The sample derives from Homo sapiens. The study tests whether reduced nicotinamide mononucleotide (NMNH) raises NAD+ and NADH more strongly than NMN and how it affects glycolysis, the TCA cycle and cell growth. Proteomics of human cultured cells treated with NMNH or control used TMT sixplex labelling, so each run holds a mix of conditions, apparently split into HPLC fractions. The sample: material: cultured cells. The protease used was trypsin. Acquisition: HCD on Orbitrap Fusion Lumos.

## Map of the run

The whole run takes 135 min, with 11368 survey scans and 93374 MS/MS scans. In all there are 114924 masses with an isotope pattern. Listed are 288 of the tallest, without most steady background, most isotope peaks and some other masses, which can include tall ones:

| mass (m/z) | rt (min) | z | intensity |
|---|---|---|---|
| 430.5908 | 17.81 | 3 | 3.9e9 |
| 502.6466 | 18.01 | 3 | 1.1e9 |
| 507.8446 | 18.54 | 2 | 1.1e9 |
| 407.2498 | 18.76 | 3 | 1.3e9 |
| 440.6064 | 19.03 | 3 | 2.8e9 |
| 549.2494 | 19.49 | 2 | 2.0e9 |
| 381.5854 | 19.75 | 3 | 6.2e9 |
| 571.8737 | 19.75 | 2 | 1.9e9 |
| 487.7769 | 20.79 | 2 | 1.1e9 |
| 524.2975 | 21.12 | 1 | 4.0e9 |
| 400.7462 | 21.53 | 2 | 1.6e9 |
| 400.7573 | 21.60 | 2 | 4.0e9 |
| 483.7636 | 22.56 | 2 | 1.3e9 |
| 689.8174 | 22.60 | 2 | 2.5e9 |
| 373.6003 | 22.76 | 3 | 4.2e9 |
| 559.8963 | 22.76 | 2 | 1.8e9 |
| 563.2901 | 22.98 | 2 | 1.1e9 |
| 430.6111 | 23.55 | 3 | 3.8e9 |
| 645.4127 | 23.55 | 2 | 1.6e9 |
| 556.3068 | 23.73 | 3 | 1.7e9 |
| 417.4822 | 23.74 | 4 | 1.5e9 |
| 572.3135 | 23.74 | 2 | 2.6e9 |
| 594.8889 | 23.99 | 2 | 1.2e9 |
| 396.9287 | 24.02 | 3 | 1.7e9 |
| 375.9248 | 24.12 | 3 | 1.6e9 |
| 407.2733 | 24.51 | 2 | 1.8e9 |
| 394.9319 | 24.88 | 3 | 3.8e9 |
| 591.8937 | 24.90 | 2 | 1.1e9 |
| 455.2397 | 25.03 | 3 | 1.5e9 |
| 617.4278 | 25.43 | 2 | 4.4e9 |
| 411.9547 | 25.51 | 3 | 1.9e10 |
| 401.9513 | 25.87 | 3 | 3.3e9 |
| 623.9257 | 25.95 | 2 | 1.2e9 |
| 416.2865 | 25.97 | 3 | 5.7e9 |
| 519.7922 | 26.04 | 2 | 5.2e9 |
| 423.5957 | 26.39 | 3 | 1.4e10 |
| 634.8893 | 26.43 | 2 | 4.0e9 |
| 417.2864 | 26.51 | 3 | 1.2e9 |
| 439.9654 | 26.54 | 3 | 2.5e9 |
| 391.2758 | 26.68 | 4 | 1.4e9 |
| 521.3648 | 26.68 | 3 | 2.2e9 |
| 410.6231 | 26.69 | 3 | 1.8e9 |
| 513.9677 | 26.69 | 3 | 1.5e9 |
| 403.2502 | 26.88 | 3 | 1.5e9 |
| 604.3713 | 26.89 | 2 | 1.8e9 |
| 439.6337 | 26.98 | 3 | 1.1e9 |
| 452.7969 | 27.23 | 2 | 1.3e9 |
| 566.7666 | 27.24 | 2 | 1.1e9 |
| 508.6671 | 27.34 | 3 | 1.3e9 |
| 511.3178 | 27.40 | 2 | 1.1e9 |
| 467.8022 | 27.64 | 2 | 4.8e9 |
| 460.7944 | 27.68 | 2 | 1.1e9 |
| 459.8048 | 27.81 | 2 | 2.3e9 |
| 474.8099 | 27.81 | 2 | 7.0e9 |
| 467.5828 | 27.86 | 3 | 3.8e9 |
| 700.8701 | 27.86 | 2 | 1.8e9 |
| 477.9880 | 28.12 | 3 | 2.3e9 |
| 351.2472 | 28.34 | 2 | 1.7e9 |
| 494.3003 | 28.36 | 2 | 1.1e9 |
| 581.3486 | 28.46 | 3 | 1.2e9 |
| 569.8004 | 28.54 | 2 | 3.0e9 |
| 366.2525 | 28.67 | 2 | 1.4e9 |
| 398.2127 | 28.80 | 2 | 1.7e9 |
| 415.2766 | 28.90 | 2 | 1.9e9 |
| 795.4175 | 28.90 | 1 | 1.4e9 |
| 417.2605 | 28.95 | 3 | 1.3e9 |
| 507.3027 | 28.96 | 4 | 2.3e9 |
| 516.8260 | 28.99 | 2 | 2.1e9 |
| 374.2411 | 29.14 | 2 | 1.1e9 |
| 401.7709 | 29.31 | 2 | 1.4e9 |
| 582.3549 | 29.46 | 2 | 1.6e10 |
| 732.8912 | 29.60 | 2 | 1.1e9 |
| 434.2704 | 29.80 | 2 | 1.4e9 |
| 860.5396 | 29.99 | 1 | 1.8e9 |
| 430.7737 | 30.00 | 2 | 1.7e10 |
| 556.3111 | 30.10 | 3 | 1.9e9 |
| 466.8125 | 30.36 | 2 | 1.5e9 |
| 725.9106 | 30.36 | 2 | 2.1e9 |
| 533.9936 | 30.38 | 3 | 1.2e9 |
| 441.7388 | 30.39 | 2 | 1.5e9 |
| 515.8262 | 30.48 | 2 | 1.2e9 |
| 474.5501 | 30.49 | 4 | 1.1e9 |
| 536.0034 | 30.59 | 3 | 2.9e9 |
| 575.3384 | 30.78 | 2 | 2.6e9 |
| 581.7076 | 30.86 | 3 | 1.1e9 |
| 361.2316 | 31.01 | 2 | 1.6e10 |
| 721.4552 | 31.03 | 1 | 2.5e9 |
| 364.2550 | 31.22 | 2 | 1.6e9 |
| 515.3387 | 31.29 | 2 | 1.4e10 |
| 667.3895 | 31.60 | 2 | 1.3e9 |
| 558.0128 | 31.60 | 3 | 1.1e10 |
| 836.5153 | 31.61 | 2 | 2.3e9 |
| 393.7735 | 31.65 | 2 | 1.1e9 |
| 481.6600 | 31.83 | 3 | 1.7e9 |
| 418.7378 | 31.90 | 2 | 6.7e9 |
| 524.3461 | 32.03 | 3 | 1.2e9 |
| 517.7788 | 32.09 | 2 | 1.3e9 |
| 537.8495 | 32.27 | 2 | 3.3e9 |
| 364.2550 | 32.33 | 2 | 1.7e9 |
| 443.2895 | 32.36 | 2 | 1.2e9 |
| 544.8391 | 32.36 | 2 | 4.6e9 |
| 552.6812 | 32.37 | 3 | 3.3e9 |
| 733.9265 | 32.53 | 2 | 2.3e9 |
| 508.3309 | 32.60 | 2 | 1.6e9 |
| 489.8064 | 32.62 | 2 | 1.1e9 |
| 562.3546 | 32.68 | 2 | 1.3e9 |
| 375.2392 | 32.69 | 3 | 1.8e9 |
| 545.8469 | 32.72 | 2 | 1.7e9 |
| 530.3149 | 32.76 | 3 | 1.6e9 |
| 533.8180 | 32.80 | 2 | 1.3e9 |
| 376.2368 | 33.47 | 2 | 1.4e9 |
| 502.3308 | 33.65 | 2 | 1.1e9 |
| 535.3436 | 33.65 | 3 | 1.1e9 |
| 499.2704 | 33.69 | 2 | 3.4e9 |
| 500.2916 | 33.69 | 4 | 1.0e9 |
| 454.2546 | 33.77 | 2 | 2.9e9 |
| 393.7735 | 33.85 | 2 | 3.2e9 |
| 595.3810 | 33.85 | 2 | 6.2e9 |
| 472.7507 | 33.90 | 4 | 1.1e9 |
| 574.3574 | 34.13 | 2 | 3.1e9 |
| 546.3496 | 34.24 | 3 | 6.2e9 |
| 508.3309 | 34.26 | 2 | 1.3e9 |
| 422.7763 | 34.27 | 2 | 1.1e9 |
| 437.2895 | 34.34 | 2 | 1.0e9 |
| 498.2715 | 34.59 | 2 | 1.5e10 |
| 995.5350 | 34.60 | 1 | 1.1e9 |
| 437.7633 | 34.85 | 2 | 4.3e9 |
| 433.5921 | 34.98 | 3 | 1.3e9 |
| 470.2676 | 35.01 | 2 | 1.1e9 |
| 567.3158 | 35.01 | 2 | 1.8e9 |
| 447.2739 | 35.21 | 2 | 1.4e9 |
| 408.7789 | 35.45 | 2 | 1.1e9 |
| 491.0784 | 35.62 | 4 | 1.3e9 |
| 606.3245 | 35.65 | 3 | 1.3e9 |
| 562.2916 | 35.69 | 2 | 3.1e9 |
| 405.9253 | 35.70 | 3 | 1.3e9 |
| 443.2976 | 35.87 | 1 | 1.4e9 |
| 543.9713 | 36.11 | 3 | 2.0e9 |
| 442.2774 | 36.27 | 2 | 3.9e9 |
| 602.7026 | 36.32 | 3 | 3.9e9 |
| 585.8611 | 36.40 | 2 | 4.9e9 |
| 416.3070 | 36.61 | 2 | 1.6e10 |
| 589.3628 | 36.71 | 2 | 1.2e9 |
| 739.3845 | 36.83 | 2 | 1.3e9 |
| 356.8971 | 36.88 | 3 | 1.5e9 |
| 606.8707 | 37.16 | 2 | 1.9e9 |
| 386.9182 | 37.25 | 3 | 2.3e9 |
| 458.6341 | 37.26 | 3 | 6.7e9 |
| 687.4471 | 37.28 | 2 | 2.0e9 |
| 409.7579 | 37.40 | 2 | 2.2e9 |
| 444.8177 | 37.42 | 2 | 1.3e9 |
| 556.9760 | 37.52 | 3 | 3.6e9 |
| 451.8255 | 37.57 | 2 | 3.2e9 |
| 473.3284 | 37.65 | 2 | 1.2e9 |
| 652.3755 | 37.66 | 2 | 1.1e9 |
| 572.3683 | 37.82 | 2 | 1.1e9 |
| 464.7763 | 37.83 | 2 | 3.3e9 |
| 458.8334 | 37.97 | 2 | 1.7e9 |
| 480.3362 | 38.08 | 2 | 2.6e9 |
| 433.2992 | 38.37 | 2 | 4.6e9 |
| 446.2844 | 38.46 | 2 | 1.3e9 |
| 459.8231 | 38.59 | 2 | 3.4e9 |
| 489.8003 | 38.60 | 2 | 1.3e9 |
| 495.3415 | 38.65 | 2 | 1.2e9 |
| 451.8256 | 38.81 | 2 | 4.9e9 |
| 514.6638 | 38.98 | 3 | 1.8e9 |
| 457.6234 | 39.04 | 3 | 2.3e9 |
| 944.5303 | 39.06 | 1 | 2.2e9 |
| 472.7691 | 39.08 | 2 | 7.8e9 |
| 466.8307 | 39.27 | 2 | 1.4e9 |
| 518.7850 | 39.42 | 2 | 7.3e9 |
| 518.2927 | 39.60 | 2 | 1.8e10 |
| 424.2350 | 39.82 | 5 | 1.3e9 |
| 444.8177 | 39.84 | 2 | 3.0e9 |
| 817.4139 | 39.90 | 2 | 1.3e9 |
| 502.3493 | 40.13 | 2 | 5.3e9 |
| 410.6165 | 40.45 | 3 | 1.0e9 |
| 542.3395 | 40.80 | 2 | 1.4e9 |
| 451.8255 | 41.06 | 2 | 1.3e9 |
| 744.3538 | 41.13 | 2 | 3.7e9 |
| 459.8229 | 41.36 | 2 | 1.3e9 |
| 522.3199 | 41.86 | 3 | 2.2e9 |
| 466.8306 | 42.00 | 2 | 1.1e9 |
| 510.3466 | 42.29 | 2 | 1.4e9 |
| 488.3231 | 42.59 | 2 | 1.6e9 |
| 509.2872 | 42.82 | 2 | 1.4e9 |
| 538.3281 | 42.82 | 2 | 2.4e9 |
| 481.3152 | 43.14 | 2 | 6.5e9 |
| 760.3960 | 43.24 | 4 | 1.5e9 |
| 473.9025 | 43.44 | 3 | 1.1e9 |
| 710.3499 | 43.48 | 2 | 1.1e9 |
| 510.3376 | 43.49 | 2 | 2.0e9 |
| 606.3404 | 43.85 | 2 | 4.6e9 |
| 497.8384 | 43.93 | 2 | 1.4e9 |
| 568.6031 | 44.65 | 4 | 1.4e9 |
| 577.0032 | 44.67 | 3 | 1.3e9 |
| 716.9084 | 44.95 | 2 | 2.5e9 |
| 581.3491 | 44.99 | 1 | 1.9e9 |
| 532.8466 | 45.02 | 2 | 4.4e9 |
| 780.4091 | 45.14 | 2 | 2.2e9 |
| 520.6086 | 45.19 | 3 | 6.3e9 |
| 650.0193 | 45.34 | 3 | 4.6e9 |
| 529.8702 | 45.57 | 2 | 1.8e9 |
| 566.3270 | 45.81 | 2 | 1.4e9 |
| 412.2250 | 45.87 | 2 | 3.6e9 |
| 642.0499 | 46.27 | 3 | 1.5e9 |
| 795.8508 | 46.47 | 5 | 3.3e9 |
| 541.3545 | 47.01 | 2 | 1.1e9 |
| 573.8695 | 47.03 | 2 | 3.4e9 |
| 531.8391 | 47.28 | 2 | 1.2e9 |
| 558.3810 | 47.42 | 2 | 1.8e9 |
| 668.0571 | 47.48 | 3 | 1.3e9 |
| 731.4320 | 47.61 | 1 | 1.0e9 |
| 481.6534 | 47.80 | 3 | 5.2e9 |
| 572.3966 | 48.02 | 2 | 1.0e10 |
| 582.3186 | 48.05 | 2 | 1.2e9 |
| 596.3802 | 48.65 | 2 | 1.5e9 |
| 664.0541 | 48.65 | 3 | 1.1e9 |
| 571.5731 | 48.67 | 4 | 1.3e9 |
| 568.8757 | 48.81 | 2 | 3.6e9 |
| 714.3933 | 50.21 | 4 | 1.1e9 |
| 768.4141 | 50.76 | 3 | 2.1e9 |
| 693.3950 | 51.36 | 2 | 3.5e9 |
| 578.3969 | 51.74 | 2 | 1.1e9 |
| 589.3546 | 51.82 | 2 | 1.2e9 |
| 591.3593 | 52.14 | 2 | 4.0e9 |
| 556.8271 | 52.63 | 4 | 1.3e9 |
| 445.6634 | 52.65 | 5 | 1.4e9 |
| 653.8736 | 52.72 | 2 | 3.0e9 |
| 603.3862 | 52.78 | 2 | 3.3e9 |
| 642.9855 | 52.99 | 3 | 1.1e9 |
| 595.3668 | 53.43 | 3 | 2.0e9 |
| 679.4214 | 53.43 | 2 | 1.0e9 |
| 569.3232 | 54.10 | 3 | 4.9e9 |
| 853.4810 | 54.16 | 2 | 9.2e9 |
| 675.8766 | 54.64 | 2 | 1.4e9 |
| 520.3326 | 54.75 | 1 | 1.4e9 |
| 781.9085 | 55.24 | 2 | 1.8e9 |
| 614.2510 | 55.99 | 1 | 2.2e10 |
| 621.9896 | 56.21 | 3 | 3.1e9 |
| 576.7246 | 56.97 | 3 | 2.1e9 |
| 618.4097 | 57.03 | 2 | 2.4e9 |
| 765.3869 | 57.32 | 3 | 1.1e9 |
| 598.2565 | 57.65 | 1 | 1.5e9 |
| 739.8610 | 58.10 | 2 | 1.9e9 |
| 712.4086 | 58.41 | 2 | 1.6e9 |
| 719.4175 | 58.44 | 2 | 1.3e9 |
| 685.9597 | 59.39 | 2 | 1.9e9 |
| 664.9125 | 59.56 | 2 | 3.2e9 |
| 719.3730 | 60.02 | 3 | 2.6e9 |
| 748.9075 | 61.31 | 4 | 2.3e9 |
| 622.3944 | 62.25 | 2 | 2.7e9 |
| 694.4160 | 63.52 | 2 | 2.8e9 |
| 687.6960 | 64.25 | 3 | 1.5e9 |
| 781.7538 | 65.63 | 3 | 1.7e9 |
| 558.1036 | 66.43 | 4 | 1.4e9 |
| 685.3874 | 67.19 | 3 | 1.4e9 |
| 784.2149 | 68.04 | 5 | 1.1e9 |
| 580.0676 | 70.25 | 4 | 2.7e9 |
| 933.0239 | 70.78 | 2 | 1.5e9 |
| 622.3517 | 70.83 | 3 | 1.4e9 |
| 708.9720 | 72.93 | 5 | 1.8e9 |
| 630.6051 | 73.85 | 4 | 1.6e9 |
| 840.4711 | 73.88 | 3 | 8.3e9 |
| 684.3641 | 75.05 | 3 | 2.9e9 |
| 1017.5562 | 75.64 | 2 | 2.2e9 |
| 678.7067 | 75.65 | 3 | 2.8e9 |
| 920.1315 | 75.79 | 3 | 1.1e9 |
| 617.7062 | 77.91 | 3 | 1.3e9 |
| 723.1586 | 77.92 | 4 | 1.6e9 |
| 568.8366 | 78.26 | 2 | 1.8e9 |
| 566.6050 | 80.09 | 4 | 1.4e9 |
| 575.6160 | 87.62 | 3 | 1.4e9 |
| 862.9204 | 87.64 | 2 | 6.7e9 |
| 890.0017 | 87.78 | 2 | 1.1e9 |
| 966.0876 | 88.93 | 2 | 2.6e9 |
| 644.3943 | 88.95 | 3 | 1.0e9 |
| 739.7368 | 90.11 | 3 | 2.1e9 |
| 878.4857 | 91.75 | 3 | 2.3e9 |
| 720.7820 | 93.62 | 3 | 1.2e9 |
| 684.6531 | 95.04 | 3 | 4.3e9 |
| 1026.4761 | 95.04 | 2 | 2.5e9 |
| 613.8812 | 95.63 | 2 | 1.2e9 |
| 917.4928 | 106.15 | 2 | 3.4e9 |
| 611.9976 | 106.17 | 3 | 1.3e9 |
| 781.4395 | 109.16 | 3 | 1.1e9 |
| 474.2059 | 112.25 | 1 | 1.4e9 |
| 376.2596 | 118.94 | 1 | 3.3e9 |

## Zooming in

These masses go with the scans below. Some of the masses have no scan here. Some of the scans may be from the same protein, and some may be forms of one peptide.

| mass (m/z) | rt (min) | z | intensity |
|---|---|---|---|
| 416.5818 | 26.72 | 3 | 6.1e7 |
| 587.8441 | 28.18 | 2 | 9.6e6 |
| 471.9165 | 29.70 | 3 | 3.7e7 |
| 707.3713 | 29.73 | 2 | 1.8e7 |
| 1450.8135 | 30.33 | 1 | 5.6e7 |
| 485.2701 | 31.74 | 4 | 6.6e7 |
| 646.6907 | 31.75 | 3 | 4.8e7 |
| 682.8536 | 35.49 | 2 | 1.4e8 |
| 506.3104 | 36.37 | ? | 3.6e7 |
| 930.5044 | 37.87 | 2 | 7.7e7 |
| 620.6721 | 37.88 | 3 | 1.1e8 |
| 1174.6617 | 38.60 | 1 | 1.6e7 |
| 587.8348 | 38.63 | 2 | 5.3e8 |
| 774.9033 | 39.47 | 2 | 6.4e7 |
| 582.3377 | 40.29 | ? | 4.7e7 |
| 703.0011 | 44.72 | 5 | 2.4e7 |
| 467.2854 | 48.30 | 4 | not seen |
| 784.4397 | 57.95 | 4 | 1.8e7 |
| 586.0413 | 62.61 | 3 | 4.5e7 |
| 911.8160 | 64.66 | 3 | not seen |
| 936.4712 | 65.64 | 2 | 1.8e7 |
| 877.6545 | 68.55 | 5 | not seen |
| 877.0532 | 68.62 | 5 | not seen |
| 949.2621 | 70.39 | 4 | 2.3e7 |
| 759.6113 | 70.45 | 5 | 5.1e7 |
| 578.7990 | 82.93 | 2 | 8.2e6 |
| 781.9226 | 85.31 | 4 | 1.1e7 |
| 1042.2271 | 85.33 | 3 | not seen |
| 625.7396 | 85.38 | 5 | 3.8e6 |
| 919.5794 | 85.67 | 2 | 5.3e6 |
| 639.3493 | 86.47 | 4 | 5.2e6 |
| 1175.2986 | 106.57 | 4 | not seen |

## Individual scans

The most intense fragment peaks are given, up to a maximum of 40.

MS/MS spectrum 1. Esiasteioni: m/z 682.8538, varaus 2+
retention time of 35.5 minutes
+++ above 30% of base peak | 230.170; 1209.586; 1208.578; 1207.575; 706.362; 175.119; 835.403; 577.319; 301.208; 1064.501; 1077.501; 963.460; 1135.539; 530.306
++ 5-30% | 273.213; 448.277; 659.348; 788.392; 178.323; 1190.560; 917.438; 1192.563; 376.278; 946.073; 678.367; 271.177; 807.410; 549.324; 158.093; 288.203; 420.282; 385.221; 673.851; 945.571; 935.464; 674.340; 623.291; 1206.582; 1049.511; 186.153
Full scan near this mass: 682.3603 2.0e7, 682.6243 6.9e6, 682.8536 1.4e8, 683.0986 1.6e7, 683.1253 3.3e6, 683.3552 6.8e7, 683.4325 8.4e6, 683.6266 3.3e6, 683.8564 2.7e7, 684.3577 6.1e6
Proposed sequence: (+229.16)-AFEEEQNLR
ID confidence: 0.99
From: 4-hydroxyphenylpyruvate dioxygenase (HPD, P32754)
Fragment assignments:
y1	175.119
y2	288.203
y4	530.306
y5	659.348
y6	788.392
y7	917.438
y8	1064.501
b1	301.208
b2	448.277
b3	577.319
b4	706.362
b5	835.403
b6	963.460
b7	1077.501
y1-NH3	158.093
y2-NH3	271.177
y3-NH3	385.221
a1	273.213
a2	420.282
a3	549.324
a4	678.367
a5	807.410
a6	935.464
a7	1049.511
precursor-H2O++	673.851
precursor-NH3++	674.340
cleaved tag	230.170

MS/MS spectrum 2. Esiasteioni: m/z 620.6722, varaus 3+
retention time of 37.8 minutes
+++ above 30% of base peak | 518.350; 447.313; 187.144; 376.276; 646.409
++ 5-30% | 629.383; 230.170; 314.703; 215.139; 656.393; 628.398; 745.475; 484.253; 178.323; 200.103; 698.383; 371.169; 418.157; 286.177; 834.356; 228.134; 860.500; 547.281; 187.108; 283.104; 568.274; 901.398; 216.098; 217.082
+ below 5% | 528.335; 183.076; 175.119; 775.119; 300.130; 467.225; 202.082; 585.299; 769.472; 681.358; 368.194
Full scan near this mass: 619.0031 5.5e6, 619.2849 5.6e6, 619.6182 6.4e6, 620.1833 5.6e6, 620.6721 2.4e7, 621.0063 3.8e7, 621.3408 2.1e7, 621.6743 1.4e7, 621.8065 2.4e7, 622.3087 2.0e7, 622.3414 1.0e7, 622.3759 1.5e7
Proposed sequence: TIAQGNLSNTDVQAAK(+229.16)
ID confidence: 0.99
From: Cytochrome b-c1 complex subunit 2, mitochondrial (UQCRC2, P22695)
Fragment assignments:
y1	376.276
y2	447.313
y3	518.350
y4	646.409
y5	745.475
y6	860.500
b2	215.139
b3	286.177
b6	585.299
b7	698.383
y4-H2O	628.398
y4-NH3	629.383
b6-NH3	568.274
b7-NH3	681.358
a2	187.144
int. AQ	200.103
int. SN	202.082
int. NT	216.098
int. TD	217.082
int. NL	228.134
int. QGN	300.130
int. AQGN	371.169
int. SNTD	418.157
cleaved tag	230.170

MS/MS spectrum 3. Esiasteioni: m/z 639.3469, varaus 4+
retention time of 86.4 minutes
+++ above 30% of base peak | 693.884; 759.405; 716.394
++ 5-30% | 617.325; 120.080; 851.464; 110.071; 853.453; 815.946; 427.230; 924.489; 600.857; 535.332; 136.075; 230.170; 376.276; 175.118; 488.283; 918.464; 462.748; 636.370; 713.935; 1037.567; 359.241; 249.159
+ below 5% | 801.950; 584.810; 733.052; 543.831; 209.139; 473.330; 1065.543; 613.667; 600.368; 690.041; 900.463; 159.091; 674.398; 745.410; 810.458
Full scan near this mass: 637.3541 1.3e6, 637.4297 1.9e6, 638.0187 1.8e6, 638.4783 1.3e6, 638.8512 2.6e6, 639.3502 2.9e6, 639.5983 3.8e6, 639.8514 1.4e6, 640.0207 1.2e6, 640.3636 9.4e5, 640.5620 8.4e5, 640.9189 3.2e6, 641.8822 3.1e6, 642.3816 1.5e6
Proposed sequence: K(+229.16)RLEEALMADMLAHVEELAR
ID confidence: 0.50
Other possibilities: (+229.16)-KRLEEALMADMLAHVEELAR - 0.45
These differ only in where the modification sits.
From: Methyl-CpG-binding domain protein 3 (MBD3, O95983)
Fragment assignments, taking the likeliest candidate:
y1	175.118
y3	359.241
y4	488.283
y5	617.325
y6	716.394
y7	853.453
y7++	427.230
y8	924.489
y8++	462.748
y9	1037.567
y10++	584.810
b7++	535.332
b8++	600.857
b9++	636.370
b10++	693.884
b11++	759.405
b12++	815.946
b13++	851.464
b14+++	613.667
imm(H)	110.071
cleaved tag	230.170

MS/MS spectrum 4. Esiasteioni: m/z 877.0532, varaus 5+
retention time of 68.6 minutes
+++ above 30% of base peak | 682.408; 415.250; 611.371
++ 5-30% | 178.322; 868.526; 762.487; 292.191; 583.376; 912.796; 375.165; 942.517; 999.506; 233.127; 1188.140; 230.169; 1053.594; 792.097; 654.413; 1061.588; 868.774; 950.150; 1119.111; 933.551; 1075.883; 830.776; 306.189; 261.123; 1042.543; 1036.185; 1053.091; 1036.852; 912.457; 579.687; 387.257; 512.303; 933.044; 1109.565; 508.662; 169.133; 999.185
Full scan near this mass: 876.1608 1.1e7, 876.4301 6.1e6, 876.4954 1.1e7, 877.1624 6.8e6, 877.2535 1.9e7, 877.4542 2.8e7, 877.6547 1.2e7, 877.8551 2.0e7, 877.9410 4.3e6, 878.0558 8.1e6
Proposed sequence: (+229.16)-GQPVAPYNTTQFLMDDHDQEEPDLK(+229.16)TGLYSK(+229.16)R
ID confidence: 0.90
From: Protein HEXIM1 (HEXIM1, O94992)
Fragment assignments:
y9++	762.487
y9+++	508.662
y11++	868.526
y12++	933.044
y14++	1061.588
y15++	1119.111
y16+++	792.097
y18+++	868.774
y19+++	912.457
y20+++	950.150
y21+++	999.185
b2	415.250
b3	512.303
b4	611.371
b5	682.408
b7	942.517
y14-NH3++	1053.091
a2	387.257
a4	583.376
a5	654.413
int. PY-CO	233.127
int. PY	261.123
int. PYN	375.165
cleaved tag	230.169
y19+++ isotope	912.796
y12++ isotope	933.551
y14-NH3++ isotope	1053.594

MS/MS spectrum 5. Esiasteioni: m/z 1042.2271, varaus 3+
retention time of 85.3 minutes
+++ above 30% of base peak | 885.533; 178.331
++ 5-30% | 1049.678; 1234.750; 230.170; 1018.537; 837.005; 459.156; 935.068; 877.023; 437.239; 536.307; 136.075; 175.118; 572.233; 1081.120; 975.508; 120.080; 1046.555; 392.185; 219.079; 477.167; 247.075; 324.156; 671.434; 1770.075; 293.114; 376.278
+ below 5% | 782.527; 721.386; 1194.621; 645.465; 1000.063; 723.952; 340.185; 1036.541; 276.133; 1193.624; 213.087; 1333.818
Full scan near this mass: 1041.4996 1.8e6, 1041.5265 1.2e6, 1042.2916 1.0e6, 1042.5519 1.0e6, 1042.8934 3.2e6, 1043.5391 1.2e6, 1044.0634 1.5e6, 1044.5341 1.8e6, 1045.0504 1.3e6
Proposed sequence: DMETIGFAVYEVPPELVGQPAVHLK(+229.16)R
ID confidence: 0.99
From: Calpain-1 catalytic subunit (CAPN1, P07384)
Fragment assignments:
y1	175.118
y3	645.465
y4	782.527
y7	1049.678
y9	1234.750
y10	1333.818
y11++	723.952
y13++	837.005
y14	1770.075
y14++	885.533
y15++	935.068
y17++	1081.120
b2	247.075
b4	477.167
y14-NH3++	877.023
b4-H2O	459.156
b5-H2O	572.233
a2	219.079
precursor-NH3+++	1036.541
int. GFA	276.133
int. YE	293.114
int. PPE	324.156
int. PEL	340.185
int. VYE	392.185
int. PPEL	437.239
int. PPELV	536.307
imm(F)	120.080
imm(Y)	136.075
cleaved tag	230.170

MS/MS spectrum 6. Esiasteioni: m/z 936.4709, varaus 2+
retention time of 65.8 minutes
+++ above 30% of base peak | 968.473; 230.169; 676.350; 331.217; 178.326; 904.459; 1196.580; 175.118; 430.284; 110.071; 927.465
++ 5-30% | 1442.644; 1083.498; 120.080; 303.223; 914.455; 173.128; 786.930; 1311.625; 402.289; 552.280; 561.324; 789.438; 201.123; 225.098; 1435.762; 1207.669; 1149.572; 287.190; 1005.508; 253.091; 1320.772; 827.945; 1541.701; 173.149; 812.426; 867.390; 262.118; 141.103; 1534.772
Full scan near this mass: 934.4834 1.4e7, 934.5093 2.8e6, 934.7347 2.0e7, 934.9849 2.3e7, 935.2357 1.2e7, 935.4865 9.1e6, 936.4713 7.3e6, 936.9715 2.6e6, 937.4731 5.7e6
Proposed sequence: (+229.16)-TVMDIDTSGTFNVSR
ID confidence: 0.99
From: Peroxisomal 2,4-dienoyl-CoA reductase [(3E)-enoyl-CoA-producing] (DECR2, Q9NUI1)
Fragment assignments:
y1	175.118
y9	968.473
y10	1083.498
y11	1196.580
y12	1311.625
y13	1442.644
y14	1541.701
b1	331.217
b2	430.284
b3	561.324
b4	676.350
b5	789.438
b6	904.459
b7	1005.508
b9	1149.572
a1	303.223
a2	402.289
precursor-H2O++	927.465
int. FN	262.118
imm(F)	120.080
cleaved tag	230.169

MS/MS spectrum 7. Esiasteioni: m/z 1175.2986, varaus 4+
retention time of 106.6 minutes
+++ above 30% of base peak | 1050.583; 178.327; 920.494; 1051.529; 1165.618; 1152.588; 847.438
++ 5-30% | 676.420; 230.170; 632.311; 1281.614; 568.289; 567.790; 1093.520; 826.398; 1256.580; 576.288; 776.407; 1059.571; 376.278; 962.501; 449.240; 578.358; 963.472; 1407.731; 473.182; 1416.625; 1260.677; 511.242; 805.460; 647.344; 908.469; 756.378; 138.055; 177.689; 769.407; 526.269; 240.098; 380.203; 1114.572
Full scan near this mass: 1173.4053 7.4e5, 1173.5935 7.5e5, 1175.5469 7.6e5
Proposed sequence: (+229.16)-TVFVEDMTEEQLASAMELPC(+57.02)GLTNLGNTC(+57.02)YMN(+0.98)ATVQC(+57.02)IR via the M+1 peak
ID confidence: 0.60
Other possibilities: (+229.16)-TVFVEDMTEEQLASAMELPC(+57.02)GLTNLGNTC(+57.02)YMNATVQC(+57.02)IR via the M+2 peak - 0.25; anything else - 0.15
A deamidated peptide is hard to tell from a heavier isotope of the unmodified one.
From: Ubiquitin carboxyl-terminal hydrolase 14 (USP14, P54578)
Fragment assignments, taking the likeliest candidate:
y4	576.288
y6	776.407
y7	847.438
y9	1093.520
y10	1256.580
y11	1416.625
b4	676.420
b5	805.460
b6	920.494
b7	1051.529
b8	1152.588
b9	1281.614
cleaved tag	230.170

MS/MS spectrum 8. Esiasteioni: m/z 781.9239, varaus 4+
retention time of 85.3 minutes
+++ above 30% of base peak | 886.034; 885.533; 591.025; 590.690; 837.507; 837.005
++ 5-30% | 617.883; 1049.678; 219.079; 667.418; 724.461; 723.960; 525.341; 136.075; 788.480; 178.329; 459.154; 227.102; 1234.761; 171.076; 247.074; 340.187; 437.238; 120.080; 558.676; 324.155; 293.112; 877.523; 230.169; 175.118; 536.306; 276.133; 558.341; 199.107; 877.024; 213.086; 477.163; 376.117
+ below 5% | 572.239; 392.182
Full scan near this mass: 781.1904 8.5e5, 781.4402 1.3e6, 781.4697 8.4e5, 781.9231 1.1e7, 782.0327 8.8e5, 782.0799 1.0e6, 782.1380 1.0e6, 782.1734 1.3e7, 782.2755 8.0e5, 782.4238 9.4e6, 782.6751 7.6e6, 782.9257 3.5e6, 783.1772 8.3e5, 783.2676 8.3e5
The same neutral mass as scan 5, at another charge and at about the same time. Shared peaks include scan 5's b2, b4, y1, y7, y9, y11++, y13++ and y14++.
Proposed sequence: DMETIGFAVYEVPPELVGQPAVHLK(+229.16)R
ID confidence: 0.90
From: Calpain-1 catalytic subunit (CAPN1, P07384)
Fragment assignments:
y1	175.118
y7	1049.678
y7++	525.341
y9	1234.761
y9++	617.883
y10++	667.418
y11++	723.960
y12++	788.480
y13++	837.005
y13+++	558.341
y14++	885.533
y14+++	590.690
b2	247.074
b3	376.117
b4	477.163
y14-NH3++	877.024
b4-H2O	459.154
b5-H2O	572.239
a2	219.079
int. PE-CO	199.107
int. PE	227.102
int. GFA	276.133
int. YE	293.112
int. PPE	324.155
int. PEL	340.187
int. VYE	392.182
int. PPEL	437.238
int. PPELV	536.306
imm(F)	120.080
imm(Y)	136.075
cleaved tag	230.169
y13+++ isotope	558.676
y14+++ isotope	591.025
y11++ isotope	724.461
y13++ isotope	837.507
y14-NH3++ isotope	877.523
y14++ isotope	886.034

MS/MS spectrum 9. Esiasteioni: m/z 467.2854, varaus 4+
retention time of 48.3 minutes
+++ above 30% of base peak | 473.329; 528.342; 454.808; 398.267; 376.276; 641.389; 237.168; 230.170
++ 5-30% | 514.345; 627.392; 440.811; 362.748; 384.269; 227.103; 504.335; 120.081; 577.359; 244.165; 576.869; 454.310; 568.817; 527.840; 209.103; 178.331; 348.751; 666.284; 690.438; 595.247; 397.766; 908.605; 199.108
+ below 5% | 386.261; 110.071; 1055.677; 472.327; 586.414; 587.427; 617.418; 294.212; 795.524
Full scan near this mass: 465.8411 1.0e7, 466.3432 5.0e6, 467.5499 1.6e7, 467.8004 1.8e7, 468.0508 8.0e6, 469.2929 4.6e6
Proposed sequence: HAAADEALK(+229.16)ILQK(+229.16)
ID confidence: 0.90
From: NF-kappa-B-repressing factor (NKRF, O15226)
Fragment assignments:
y1	376.276
y2	504.335
y3	617.418
b2	209.103
b6	595.247
b7	666.284
b9++	568.817
imm(H)	110.071
cleaved tag	230.170

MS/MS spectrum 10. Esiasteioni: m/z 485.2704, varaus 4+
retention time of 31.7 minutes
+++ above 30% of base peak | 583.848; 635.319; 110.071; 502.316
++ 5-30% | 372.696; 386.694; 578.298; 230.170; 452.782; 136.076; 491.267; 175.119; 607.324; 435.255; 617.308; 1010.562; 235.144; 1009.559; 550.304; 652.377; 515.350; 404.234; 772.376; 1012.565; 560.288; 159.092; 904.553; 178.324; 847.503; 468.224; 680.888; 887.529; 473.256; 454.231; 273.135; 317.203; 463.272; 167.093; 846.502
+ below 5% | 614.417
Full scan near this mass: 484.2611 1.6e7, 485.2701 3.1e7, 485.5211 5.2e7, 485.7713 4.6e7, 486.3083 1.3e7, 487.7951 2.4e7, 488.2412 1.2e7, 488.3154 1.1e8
Proposed sequence: (+229.16)-SSSSGHYVSWVK(+229.16)R
ID confidence: 0.99
From: Ubiquitin carboxyl-terminal hydrolase 14 (USP14, P54578)
Fragment assignments:
y1	175.119
y5	904.553
y5++	452.782
y6++	502.316
y7++	583.848
y8++	652.377
y8+++	435.255
y9++	680.888
b1	317.203
b2	404.234
b3	491.267
b4	578.298
b5	635.319
b6	772.376
b6++	386.694
b7++	468.224
y2-NH3	515.350
y3-NH3	614.417
y5-NH3	887.529
b3-H2O	473.256
b4-H2O	560.288
b5-H2O	617.308
a3	463.272
a4	550.304
a5	607.324
imm(H)	110.071
imm(Y)	136.076
imm(W)	159.092
cleaved tag	230.170

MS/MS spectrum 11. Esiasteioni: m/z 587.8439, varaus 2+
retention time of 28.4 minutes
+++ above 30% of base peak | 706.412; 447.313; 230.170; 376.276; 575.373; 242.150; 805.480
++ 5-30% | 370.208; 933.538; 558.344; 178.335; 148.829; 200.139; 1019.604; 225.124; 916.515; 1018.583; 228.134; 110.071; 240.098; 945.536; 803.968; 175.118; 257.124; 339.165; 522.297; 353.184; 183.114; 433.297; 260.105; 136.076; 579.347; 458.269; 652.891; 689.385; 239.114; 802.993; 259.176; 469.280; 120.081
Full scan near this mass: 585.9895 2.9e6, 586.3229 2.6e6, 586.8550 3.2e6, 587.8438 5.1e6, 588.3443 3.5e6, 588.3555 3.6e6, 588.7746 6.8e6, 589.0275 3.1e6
Proposed sequence: LQQVMQAK(+229.16)
ID confidence: 0.99
From: Protein polybromo-1 (PBRM1, Q86U86)
Fragment assignments:
y1	376.276
y2	447.313
y3	575.373
y4	706.412
y5	805.480
y6	933.538
b2	242.150
b3	370.208
b4	469.280
y3-NH3	558.344
y4-NH3	689.385
y6-NH3	916.515
b2-NH3	225.124
b3-NH3	353.184
int. QV-CO	200.139
int. QV	228.134
int. QQ	257.124
int. MQ	260.105
cleaved tag	230.170

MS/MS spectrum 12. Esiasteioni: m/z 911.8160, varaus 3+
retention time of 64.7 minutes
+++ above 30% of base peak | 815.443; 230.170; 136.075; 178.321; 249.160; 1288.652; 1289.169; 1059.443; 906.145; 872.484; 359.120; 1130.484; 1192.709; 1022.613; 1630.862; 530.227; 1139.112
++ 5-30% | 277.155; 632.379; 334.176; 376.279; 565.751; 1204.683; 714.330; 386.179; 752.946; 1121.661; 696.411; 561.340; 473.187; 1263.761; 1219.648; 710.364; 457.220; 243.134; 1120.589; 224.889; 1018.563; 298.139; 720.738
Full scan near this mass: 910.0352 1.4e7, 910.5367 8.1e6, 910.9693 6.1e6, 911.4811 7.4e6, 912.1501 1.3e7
Proposed sequence: NRDAPEGGFDAVLQAAVC(+57.02)K(+229.16)EK(+229.16)
ID confidence: 0.99
From: Integrin beta-5 (ITGB5, P18084)
Fragment assignments:
y1	376.279
y4	1022.613
y5	1121.661
y5++	561.340
y6	1192.709
y7	1263.761
y7++	632.379
y8++	696.411
y9++	752.946
y17++	1139.112
b3	386.179
b4	457.220
b10	1059.443
b10++	530.227
b11	1130.484
b11++	565.751
precursor-NH3+++	906.145
int. APE	298.139
cleaved tag	230.170

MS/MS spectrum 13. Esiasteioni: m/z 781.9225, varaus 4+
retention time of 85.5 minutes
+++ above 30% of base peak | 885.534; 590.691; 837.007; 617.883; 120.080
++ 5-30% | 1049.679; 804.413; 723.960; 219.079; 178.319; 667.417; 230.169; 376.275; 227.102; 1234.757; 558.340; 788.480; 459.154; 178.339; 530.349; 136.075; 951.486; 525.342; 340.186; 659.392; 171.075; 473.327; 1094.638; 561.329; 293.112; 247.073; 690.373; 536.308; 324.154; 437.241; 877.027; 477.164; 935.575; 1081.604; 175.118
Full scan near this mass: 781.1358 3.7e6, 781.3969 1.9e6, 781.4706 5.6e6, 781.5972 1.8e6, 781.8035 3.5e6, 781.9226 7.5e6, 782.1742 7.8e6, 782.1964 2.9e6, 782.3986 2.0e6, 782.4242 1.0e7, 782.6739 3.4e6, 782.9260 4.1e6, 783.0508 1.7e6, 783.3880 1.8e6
Same neutral mass as scan 5, at another charge and at about the same time. Recurring here: that scan's b2, b4, y1, y7, y9, y11++, y13++ and y14++.
Proposed sequence: DMETIGFAVYEVPPELVGQPAVHLK(+229.16)R
ID confidence: 0.90
From: Calpain-1 catalytic subunit (CAPN1, P07384)
Fragment assignments:
y1	175.118
y7	1049.679
y7++	525.342
y9	1234.757
y9++	617.883
y10++	667.417
y11++	723.960
y12++	788.480
y13++	837.007
y13+++	558.340
y14++	885.534
y14+++	590.691
b2	247.073
b4	477.164
y14-NH3++	877.027
b4-H2O	459.154
a2	219.079
int. PE	227.102
int. YE	293.112
int. PPE	324.154
int. PEL	340.186
int. PPEL	437.241
int. PPELV	536.308
imm(F)	120.080
imm(Y)	136.075
cleaved tag	230.169

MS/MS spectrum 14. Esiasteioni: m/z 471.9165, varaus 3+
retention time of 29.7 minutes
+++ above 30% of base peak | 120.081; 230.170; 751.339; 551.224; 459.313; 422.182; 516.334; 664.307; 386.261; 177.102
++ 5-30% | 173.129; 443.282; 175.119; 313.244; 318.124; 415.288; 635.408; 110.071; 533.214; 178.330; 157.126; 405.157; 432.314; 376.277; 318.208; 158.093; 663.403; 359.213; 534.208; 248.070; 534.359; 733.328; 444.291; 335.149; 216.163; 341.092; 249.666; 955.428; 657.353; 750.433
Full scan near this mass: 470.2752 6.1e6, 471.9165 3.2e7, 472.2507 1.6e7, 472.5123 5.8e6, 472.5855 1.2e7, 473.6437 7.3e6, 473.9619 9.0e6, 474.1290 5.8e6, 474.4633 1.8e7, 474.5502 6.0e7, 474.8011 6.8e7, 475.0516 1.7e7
Proposed sequence: TK(+229.16)GFSLESC(+57.02)R
ID confidence: 0.99
From: Calpain-1 catalytic subunit (CAPN1, P07384)
Fragment assignments:
y1	175.119
y2	335.149
y3	422.182
y4	551.224
y5	664.307
y6	751.339
y8	955.428
b2	459.313
b3	516.334
b4	663.403
b5	750.433
y1-NH3	158.093
y2-NH3	318.124
y3-NH3	405.157
y4-H2O	533.214
y6-H2O	733.328
b3-H2O++	249.666
a4	635.408
int. SC(+57.02)	248.070
int. K(+229.16)G	415.288
imm(F)	120.081
cleaved tag	230.170

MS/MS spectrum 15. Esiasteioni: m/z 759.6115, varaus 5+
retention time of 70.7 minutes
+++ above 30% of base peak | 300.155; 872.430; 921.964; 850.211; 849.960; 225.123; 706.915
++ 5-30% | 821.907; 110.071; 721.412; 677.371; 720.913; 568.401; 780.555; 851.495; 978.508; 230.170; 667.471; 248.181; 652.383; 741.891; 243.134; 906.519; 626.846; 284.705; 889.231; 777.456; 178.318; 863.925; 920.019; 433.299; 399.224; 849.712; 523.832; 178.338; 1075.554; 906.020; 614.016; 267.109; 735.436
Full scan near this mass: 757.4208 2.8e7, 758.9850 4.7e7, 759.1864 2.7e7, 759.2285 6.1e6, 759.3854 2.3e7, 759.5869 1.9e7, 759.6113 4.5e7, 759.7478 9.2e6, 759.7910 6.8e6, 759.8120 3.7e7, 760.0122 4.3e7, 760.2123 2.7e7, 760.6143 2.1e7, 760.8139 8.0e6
Proposed sequence: (+42.01)-SIGVPIK(+229.16)VLHEAEGHIVTC(+57.02)ETNTGEVYRGK(+229.16)
ID confidence: 0.90
From: Small nuclear ribonucleoprotein Sm D3 (SNRPD3, P62318)
Fragment assignments:
y2	433.299
y9++	626.846
y10++	677.371
y11++	741.891
y12++	821.907
y13++	872.430
y14++	921.964
y15++	978.508
y17++	1075.554
b2	243.134
b3	300.155
b4	399.224
b14++	851.495
b15++	920.019
y4-NH3	735.436
y13-NH3++	863.925
b2-H2O	225.123
int. HE	267.109
int. PIK(+229.16)	568.401
int. VPIK(+229.16)	667.471
int. PIK(+229.16)VL	780.555
imm(H)	110.071
cleaved tag	230.170

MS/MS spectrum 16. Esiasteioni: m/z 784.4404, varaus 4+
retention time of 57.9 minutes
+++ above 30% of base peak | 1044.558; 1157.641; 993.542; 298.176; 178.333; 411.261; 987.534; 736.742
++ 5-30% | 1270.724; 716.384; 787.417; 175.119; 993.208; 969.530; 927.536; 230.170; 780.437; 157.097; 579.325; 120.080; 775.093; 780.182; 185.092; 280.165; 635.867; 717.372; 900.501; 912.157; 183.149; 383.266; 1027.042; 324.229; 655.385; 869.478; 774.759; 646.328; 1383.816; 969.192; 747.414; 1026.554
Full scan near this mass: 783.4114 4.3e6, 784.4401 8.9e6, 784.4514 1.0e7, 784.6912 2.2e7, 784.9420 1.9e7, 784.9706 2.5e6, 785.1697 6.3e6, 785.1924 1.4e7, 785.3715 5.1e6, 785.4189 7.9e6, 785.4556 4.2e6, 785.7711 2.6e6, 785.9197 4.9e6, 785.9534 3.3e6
Proposed sequence: (+229.16)-SAEEAYK(+229.16)QQIK(+229.16)EDNIGNQLLR
ID confidence: 0.90
From: NF-kappa-B-repressing factor (NKRF, O15226)
Fragment assignments:
y1	175.119
y8	927.536
b4	646.328
b5	717.372
b9++	747.414
b11+++	655.385
b13+++	736.742
b14+++	774.759
b17+++	869.478
b18+++	912.157
b20+++	987.534
precursor-NH3++++	780.182
cleaved tag	230.170
b14+++ isotope	775.093
precursor-NH3++++ isotope	780.437

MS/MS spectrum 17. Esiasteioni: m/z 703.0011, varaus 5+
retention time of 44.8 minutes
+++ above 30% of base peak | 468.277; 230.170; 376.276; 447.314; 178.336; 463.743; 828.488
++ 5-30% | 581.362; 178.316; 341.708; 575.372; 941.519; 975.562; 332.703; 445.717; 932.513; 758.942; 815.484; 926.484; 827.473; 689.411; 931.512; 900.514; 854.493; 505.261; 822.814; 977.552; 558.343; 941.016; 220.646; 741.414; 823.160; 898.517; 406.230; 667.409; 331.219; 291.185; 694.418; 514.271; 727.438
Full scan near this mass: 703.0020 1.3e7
Proposed sequence: (+229.16)-THLTEDTPK(+229.16)VNADIEK(+229.16)VNQNQAK(+229.16) via the M+1 peak
ID confidence: 0.99
From: Sterol-4-alpha-carboxylate 3-dehydrogenase, decarboxylating (NSDHL, Q15738)
Fragment assignments:
y1	376.276
y2	447.314
y3	575.372
y4	689.411
y6	931.512
y8++	694.418
y9++	758.942
y10++	815.484
y16+++	828.488
y18+++	900.514
b1	331.219
b2	468.277
b3	581.362
b3++	291.185
b4++	341.708
b5++	406.230
b6	926.484
b6++	463.743
b7++	514.271
b9++	741.414
b13++	941.016
b16+++	827.473
b18+++	898.517
y3-NH3	558.343
b4-H2O++	332.703
b7-H2O++	505.261
b13-NH3++	932.513
int. PK(+229.16)VNAD	854.493
cleaved tag	230.170
b13++ isotope	941.519

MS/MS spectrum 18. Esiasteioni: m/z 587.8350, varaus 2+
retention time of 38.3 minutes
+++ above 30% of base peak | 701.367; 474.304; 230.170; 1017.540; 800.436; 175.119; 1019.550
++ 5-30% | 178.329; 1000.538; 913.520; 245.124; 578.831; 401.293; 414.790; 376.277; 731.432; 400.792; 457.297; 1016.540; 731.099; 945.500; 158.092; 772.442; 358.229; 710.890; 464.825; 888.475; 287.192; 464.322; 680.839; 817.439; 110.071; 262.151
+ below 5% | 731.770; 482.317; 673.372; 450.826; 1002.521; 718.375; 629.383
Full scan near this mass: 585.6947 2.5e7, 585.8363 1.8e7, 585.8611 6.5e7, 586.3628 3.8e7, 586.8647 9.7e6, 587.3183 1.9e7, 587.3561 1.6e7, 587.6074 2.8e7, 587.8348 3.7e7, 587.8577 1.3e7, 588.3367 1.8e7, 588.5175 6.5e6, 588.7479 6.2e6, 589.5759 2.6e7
Proposed sequence: (+229.16)-GAVEDVISR
ID confidence: 0.99
From: NF-kappa-B-repressing factor (NKRF, O15226)
Fragment assignments:
y1	175.119
y2	262.151
y4	474.304
y6	718.375
y7	817.439
y8	888.475
b1	287.192
b2	358.229
b3	457.297
b5	701.367
b6	800.436
b7	913.520
y1-NH3	158.092
y2-NH3	245.124
a5	673.372
a6	772.442
precursor-H2O++	578.831
cleaved tag	230.170

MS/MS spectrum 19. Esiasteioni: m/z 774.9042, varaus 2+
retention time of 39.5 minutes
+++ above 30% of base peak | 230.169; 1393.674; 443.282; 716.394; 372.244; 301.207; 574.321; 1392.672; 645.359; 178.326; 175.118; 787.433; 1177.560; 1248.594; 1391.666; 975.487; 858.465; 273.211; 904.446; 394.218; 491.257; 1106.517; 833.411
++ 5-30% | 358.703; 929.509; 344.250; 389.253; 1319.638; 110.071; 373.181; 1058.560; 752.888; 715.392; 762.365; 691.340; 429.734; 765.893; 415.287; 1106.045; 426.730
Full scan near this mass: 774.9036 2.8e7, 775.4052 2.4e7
Proposed sequence: (+229.16)-AAAMAAAAAETSQR
ID confidence: 0.99
From: NEDD4 family-interacting protein 2 (NDFIP2, Q9NV92)
Fragment assignments:
y1	175.118
y4	491.257
y6	691.340
y7	762.365
y8	833.411
y9	904.446
y10	975.487
y11	1106.517
y12	1177.560
y13	1248.594
b1	301.207
b2	372.244
b3	443.282
b4	574.321
b5	645.359
b6	716.394
b7	787.433
b8	858.465
b9	929.509
b10	1058.560
y3-NH3	373.181
a1	273.211
a2	344.250
a3	415.287
precursor-H2O++	765.893
cleaved tag	230.169

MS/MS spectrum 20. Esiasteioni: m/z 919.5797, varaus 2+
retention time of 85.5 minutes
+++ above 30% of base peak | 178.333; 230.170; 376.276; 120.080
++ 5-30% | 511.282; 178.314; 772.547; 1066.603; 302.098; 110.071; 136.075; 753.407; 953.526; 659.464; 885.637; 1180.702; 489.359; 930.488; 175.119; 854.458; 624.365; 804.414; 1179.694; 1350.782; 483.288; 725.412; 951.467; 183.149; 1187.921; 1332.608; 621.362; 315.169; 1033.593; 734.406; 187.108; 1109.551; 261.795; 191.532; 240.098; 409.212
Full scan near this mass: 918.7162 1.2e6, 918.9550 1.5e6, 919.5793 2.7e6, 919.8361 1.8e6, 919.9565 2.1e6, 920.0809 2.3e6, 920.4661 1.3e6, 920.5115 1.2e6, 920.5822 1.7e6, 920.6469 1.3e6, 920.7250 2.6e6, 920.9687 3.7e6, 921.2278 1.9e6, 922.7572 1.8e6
Proposed sequence: (+229.16)-K(+229.16)YGVC(+57.02)LIGLK(+229.16)
ID confidence: 0.70
Other possibilities: anything else - 0.30
From: Potassium channel subfamily T member 1 (KCNT1, Q5JUK3), if the peptide is right
Fragment assignments:
y1	376.276
y2	489.359
y4	659.464
y5	772.547
b5	1066.603
b6	1179.694
imm(Y)	136.075
cleaved tag	230.170
b6 isotope	1180.702

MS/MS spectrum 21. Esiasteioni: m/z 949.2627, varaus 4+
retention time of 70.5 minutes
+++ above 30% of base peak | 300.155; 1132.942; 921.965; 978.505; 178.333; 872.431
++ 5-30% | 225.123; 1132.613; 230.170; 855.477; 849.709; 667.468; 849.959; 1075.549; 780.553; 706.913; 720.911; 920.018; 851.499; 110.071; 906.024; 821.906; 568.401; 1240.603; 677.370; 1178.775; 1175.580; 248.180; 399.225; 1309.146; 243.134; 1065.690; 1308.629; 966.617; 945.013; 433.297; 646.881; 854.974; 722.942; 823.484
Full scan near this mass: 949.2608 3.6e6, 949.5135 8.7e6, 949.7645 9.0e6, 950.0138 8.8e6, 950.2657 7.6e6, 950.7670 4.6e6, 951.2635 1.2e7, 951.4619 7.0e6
Same neutral mass as scan 15, in a different charge state and at about the same time. Recurring here: that scan's b15++, y2, y10++, y12++, y13++, y14++, y15++ and y17++.
Proposed sequence: (+42.01)-SIGVPIK(+229.16)VLHEAEGHIVTC(+57.02)ETNTGEVYRGK(+229.16)
ID confidence: 0.99
From: Small nuclear ribonucleoprotein Sm D3 (SNRPD3, P62318)
Fragment assignments:
y2	433.297
y10++	677.370
y12++	821.906
y13++	872.431
y14++	921.965
y15++	978.505
y17++	1075.549
y19++	1175.580
y21++	1308.629
y26+++	1132.613
b2	243.134
b3	300.155
b4	399.225
b7	966.617
b8	1065.690
b9	1178.775
b11++	722.942
b14++	851.499
b15++	920.018
b2-H2O	225.123
precursor-NH3++++	945.013
int. PIK(+229.16)	568.401
int. VPIK(+229.16)	667.468
int. PIK(+229.16)VL	780.553
imm(H)	110.071
cleaved tag	230.170
y26+++ isotope	1132.942

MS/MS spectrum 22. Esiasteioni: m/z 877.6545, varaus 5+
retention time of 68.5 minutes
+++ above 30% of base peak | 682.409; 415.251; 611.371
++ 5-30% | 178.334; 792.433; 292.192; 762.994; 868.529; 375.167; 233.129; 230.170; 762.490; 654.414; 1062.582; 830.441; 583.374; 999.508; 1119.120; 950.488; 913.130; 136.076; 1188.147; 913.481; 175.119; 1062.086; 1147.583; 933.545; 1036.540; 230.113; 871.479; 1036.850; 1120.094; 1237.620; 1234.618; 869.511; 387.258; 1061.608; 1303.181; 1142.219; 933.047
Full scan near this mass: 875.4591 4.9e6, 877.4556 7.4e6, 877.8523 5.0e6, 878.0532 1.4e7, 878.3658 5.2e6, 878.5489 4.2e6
Proposed sequence: (+229.16)-GQPVAPYNTTQFLMDDHDQEEPDLK(+229.16)TGLYSK(+229.16)R via the M+3 peak
ID confidence: 0.90
From: Protein HEXIM1 (HEXIM1, O94992)
Fragment assignments:
y1	175.119
y9++	762.490
y11++	868.529
y12++	933.047
y14++	1061.608
y15++	1119.120
y17+++	830.441
b2	415.251
b4	611.371
b5	682.409
a2	387.258
a4	583.374
a5	654.414
int. TQ	230.113
int. PYN	375.167
imm(Y)	136.076
cleaved tag	230.170
y9++ isotope	762.994
y12++ isotope	933.545

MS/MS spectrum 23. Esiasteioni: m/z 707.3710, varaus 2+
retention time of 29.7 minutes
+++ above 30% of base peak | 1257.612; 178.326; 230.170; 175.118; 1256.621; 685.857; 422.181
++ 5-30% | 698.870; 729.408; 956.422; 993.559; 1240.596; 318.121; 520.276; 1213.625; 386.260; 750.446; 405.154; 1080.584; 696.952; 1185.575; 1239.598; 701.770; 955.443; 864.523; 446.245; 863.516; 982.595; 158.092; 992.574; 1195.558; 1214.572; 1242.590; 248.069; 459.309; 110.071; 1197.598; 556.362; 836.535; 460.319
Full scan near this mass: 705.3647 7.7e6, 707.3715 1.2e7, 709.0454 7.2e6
The same neutral mass as scan 14, at another charge and at about the same time. Recurring here: that scan's b2, b5, y1, y3 and y8.
Proposed sequence: TK(+229.16)GFSLESC(+57.02)R
ID confidence: 0.99
From: Calpain-1 catalytic subunit (CAPN1, P07384)
Fragment assignments:
y1	175.118
y3	422.181
y8	955.443
b2	459.309
b5	750.446
b6	863.516
b7	992.574
y1-NH3	158.092
y2-NH3	318.121
y3-NH3	405.154
precursor-NH3++	698.870
cleaved tag	230.170
b6 isotope	864.523

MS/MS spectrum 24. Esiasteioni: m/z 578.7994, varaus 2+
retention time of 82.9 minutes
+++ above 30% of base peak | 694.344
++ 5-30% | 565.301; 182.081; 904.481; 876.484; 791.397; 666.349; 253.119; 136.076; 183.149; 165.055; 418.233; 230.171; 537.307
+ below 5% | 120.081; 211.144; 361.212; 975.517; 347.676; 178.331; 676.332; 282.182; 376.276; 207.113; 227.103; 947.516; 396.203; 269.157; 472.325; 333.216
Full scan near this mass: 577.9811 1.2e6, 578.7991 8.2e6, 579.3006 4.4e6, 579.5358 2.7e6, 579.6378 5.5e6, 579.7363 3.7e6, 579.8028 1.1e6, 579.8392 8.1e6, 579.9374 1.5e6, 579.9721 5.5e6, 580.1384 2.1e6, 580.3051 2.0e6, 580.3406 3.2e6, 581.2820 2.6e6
Proposed sequence: (+229.16)-MGFEPLAY
ID confidence: 0.99
From: 4-hydroxyphenylpyruvate dioxygenase (HPD, P32754)
Fragment assignments:
y1	182.081
y2	253.119
b1	361.212
b2	418.233
b3	565.301
b4	694.344
b5	791.397
b6	904.481
b7	975.517
b4-H2O	676.332
a1	333.216
a3	537.307
a4	666.349
a6	876.484
int. PL-CO	183.149
int. PL	211.144
int. EP	227.103
int. PLA	282.182
imm(F)	120.081
imm(Y)	136.076
cleaved tag	230.171

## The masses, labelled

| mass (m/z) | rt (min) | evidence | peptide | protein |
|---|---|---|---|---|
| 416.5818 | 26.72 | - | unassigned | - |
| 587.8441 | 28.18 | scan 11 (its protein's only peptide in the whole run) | LQQVMQAK(+229.16) | PBRM1 (rests on one peptide) |
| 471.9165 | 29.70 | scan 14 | TK(+229.16)GFSLESC(+57.02)R | CAPN1 |
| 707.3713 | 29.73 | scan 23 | TK(+229.16)GFSLESC(+57.02)R | CAPN1 |
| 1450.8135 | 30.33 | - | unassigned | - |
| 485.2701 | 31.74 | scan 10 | (+229.16)-SSSSGHYVSWVK(+229.16)R | USP14 |
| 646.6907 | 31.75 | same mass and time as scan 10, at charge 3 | (+229.16)-SSSSGHYVSWVK(+229.16)R | USP14 |
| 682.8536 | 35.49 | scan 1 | (+229.16)-AFEEEQNLR | HPD |
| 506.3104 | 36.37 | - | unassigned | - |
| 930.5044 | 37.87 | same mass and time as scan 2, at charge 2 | TIAQGNLSNTDVQAAK(+229.16) | UQCRC2 |
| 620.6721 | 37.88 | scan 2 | TIAQGNLSNTDVQAAK(+229.16) | UQCRC2 |
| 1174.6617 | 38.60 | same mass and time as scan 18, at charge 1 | (+229.16)-GAVEDVISR | NKRF |
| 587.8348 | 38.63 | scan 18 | (+229.16)-GAVEDVISR | NKRF |
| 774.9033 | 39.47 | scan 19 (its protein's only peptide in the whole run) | (+229.16)-AAAMAAAAAETSQR | NDFIP2 (rests on one peptide) |
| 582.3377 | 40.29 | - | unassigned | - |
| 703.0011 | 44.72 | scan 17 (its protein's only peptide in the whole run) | (+229.16)-THLTEDTPK(+229.16)VNADIEK(+229.16)VNQNQAK(+229.16) via the M+1 peak | NSDHL (rests on one peptide) |
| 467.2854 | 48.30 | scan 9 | HAAADEALK(+229.16)ILQK(+229.16) | NKRF |
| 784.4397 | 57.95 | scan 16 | (+229.16)-SAEEAYK(+229.16)QQIK(+229.16)EDNIGNQLLR | NKRF |
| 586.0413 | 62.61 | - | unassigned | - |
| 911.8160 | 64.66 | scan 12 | NRDAPEGGFDAVLQAAVC(+57.02)K(+229.16)EK(+229.16) | ITGB5 |
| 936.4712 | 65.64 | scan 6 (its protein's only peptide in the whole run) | (+229.16)-TVMDIDTSGTFNVSR | DECR2 (rests on one peptide) |
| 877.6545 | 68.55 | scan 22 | (+229.16)-GQPVAPYNTTQFLMDDHDQEEPDLK(+229.16)TGLYSK(+229.16)R via the M+3 peak | HEXIM1 |
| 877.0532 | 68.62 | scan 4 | (+229.16)-GQPVAPYNTTQFLMDDHDQEEPDLK(+229.16)TGLYSK(+229.16)R | HEXIM1 |
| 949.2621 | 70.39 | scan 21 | (+42.01)-SIGVPIK(+229.16)VLHEAEGHIVTC(+57.02)ETNTGEVYRGK(+229.16) | SNRPD3 |
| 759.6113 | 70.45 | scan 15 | (+42.01)-SIGVPIK(+229.16)VLHEAEGHIVTC(+57.02)ETNTGEVYRGK(+229.16) | SNRPD3 |
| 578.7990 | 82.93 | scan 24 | (+229.16)-MGFEPLAY | HPD |
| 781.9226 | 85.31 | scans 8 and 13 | DMETIGFAVYEVPPELVGQPAVHLK(+229.16)R | CAPN1 |
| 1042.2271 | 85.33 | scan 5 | DMETIGFAVYEVPPELVGQPAVHLK(+229.16)R | CAPN1 |
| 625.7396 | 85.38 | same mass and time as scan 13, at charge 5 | DMETIGFAVYEVPPELVGQPAVHLK(+229.16)R | CAPN1 |
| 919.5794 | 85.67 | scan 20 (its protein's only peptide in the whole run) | (+229.16)-K(+229.16)YGVC(+57.02)LIGLK(+229.16) (uncertain) | KCNT1, if the peptide is right (rests on one peptide) |
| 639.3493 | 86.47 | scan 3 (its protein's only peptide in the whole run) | K(+229.16)RLEEALMADMLAHVEELAR (site uncertain) | MBD3 (rests on one peptide) |
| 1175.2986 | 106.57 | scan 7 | (+229.16)-TVFVEDMTEEQLASAMELPC(+57.02)GLTNLGNTC(+57.02)YMN(+0.98)ATVQC(+57.02)IR via the M+1 peak (uncertain) | USP14 |

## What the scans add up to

- Scans 1 and 24: 2 peptides of 4-hydroxyphenylpyruvate dioxygenase (HPD, P32754). These scans cover residues 40-47 and 370-378 of its 393 residues.
- Scans 5, 8, 13, 14 and 23: 2 peptides of Calpain-1 catalytic subunit (CAPN1, P07384). These scans cover residues 437-462 and 582-591 of its 714 residues.
- Scans 7 and 10: 2 peptides of Ubiquitin carboxyl-terminal hydrolase 14 (USP14, P54578). These scans cover residues 86-124 and 430-442 of its 494 residues.
- Scans 9, 16 and 18: 3 peptides of NF-kappa-B-repressing factor (NKRF, O15226). These scans cover residues 399-411, 525-533 and 540-560 of its 690 residues.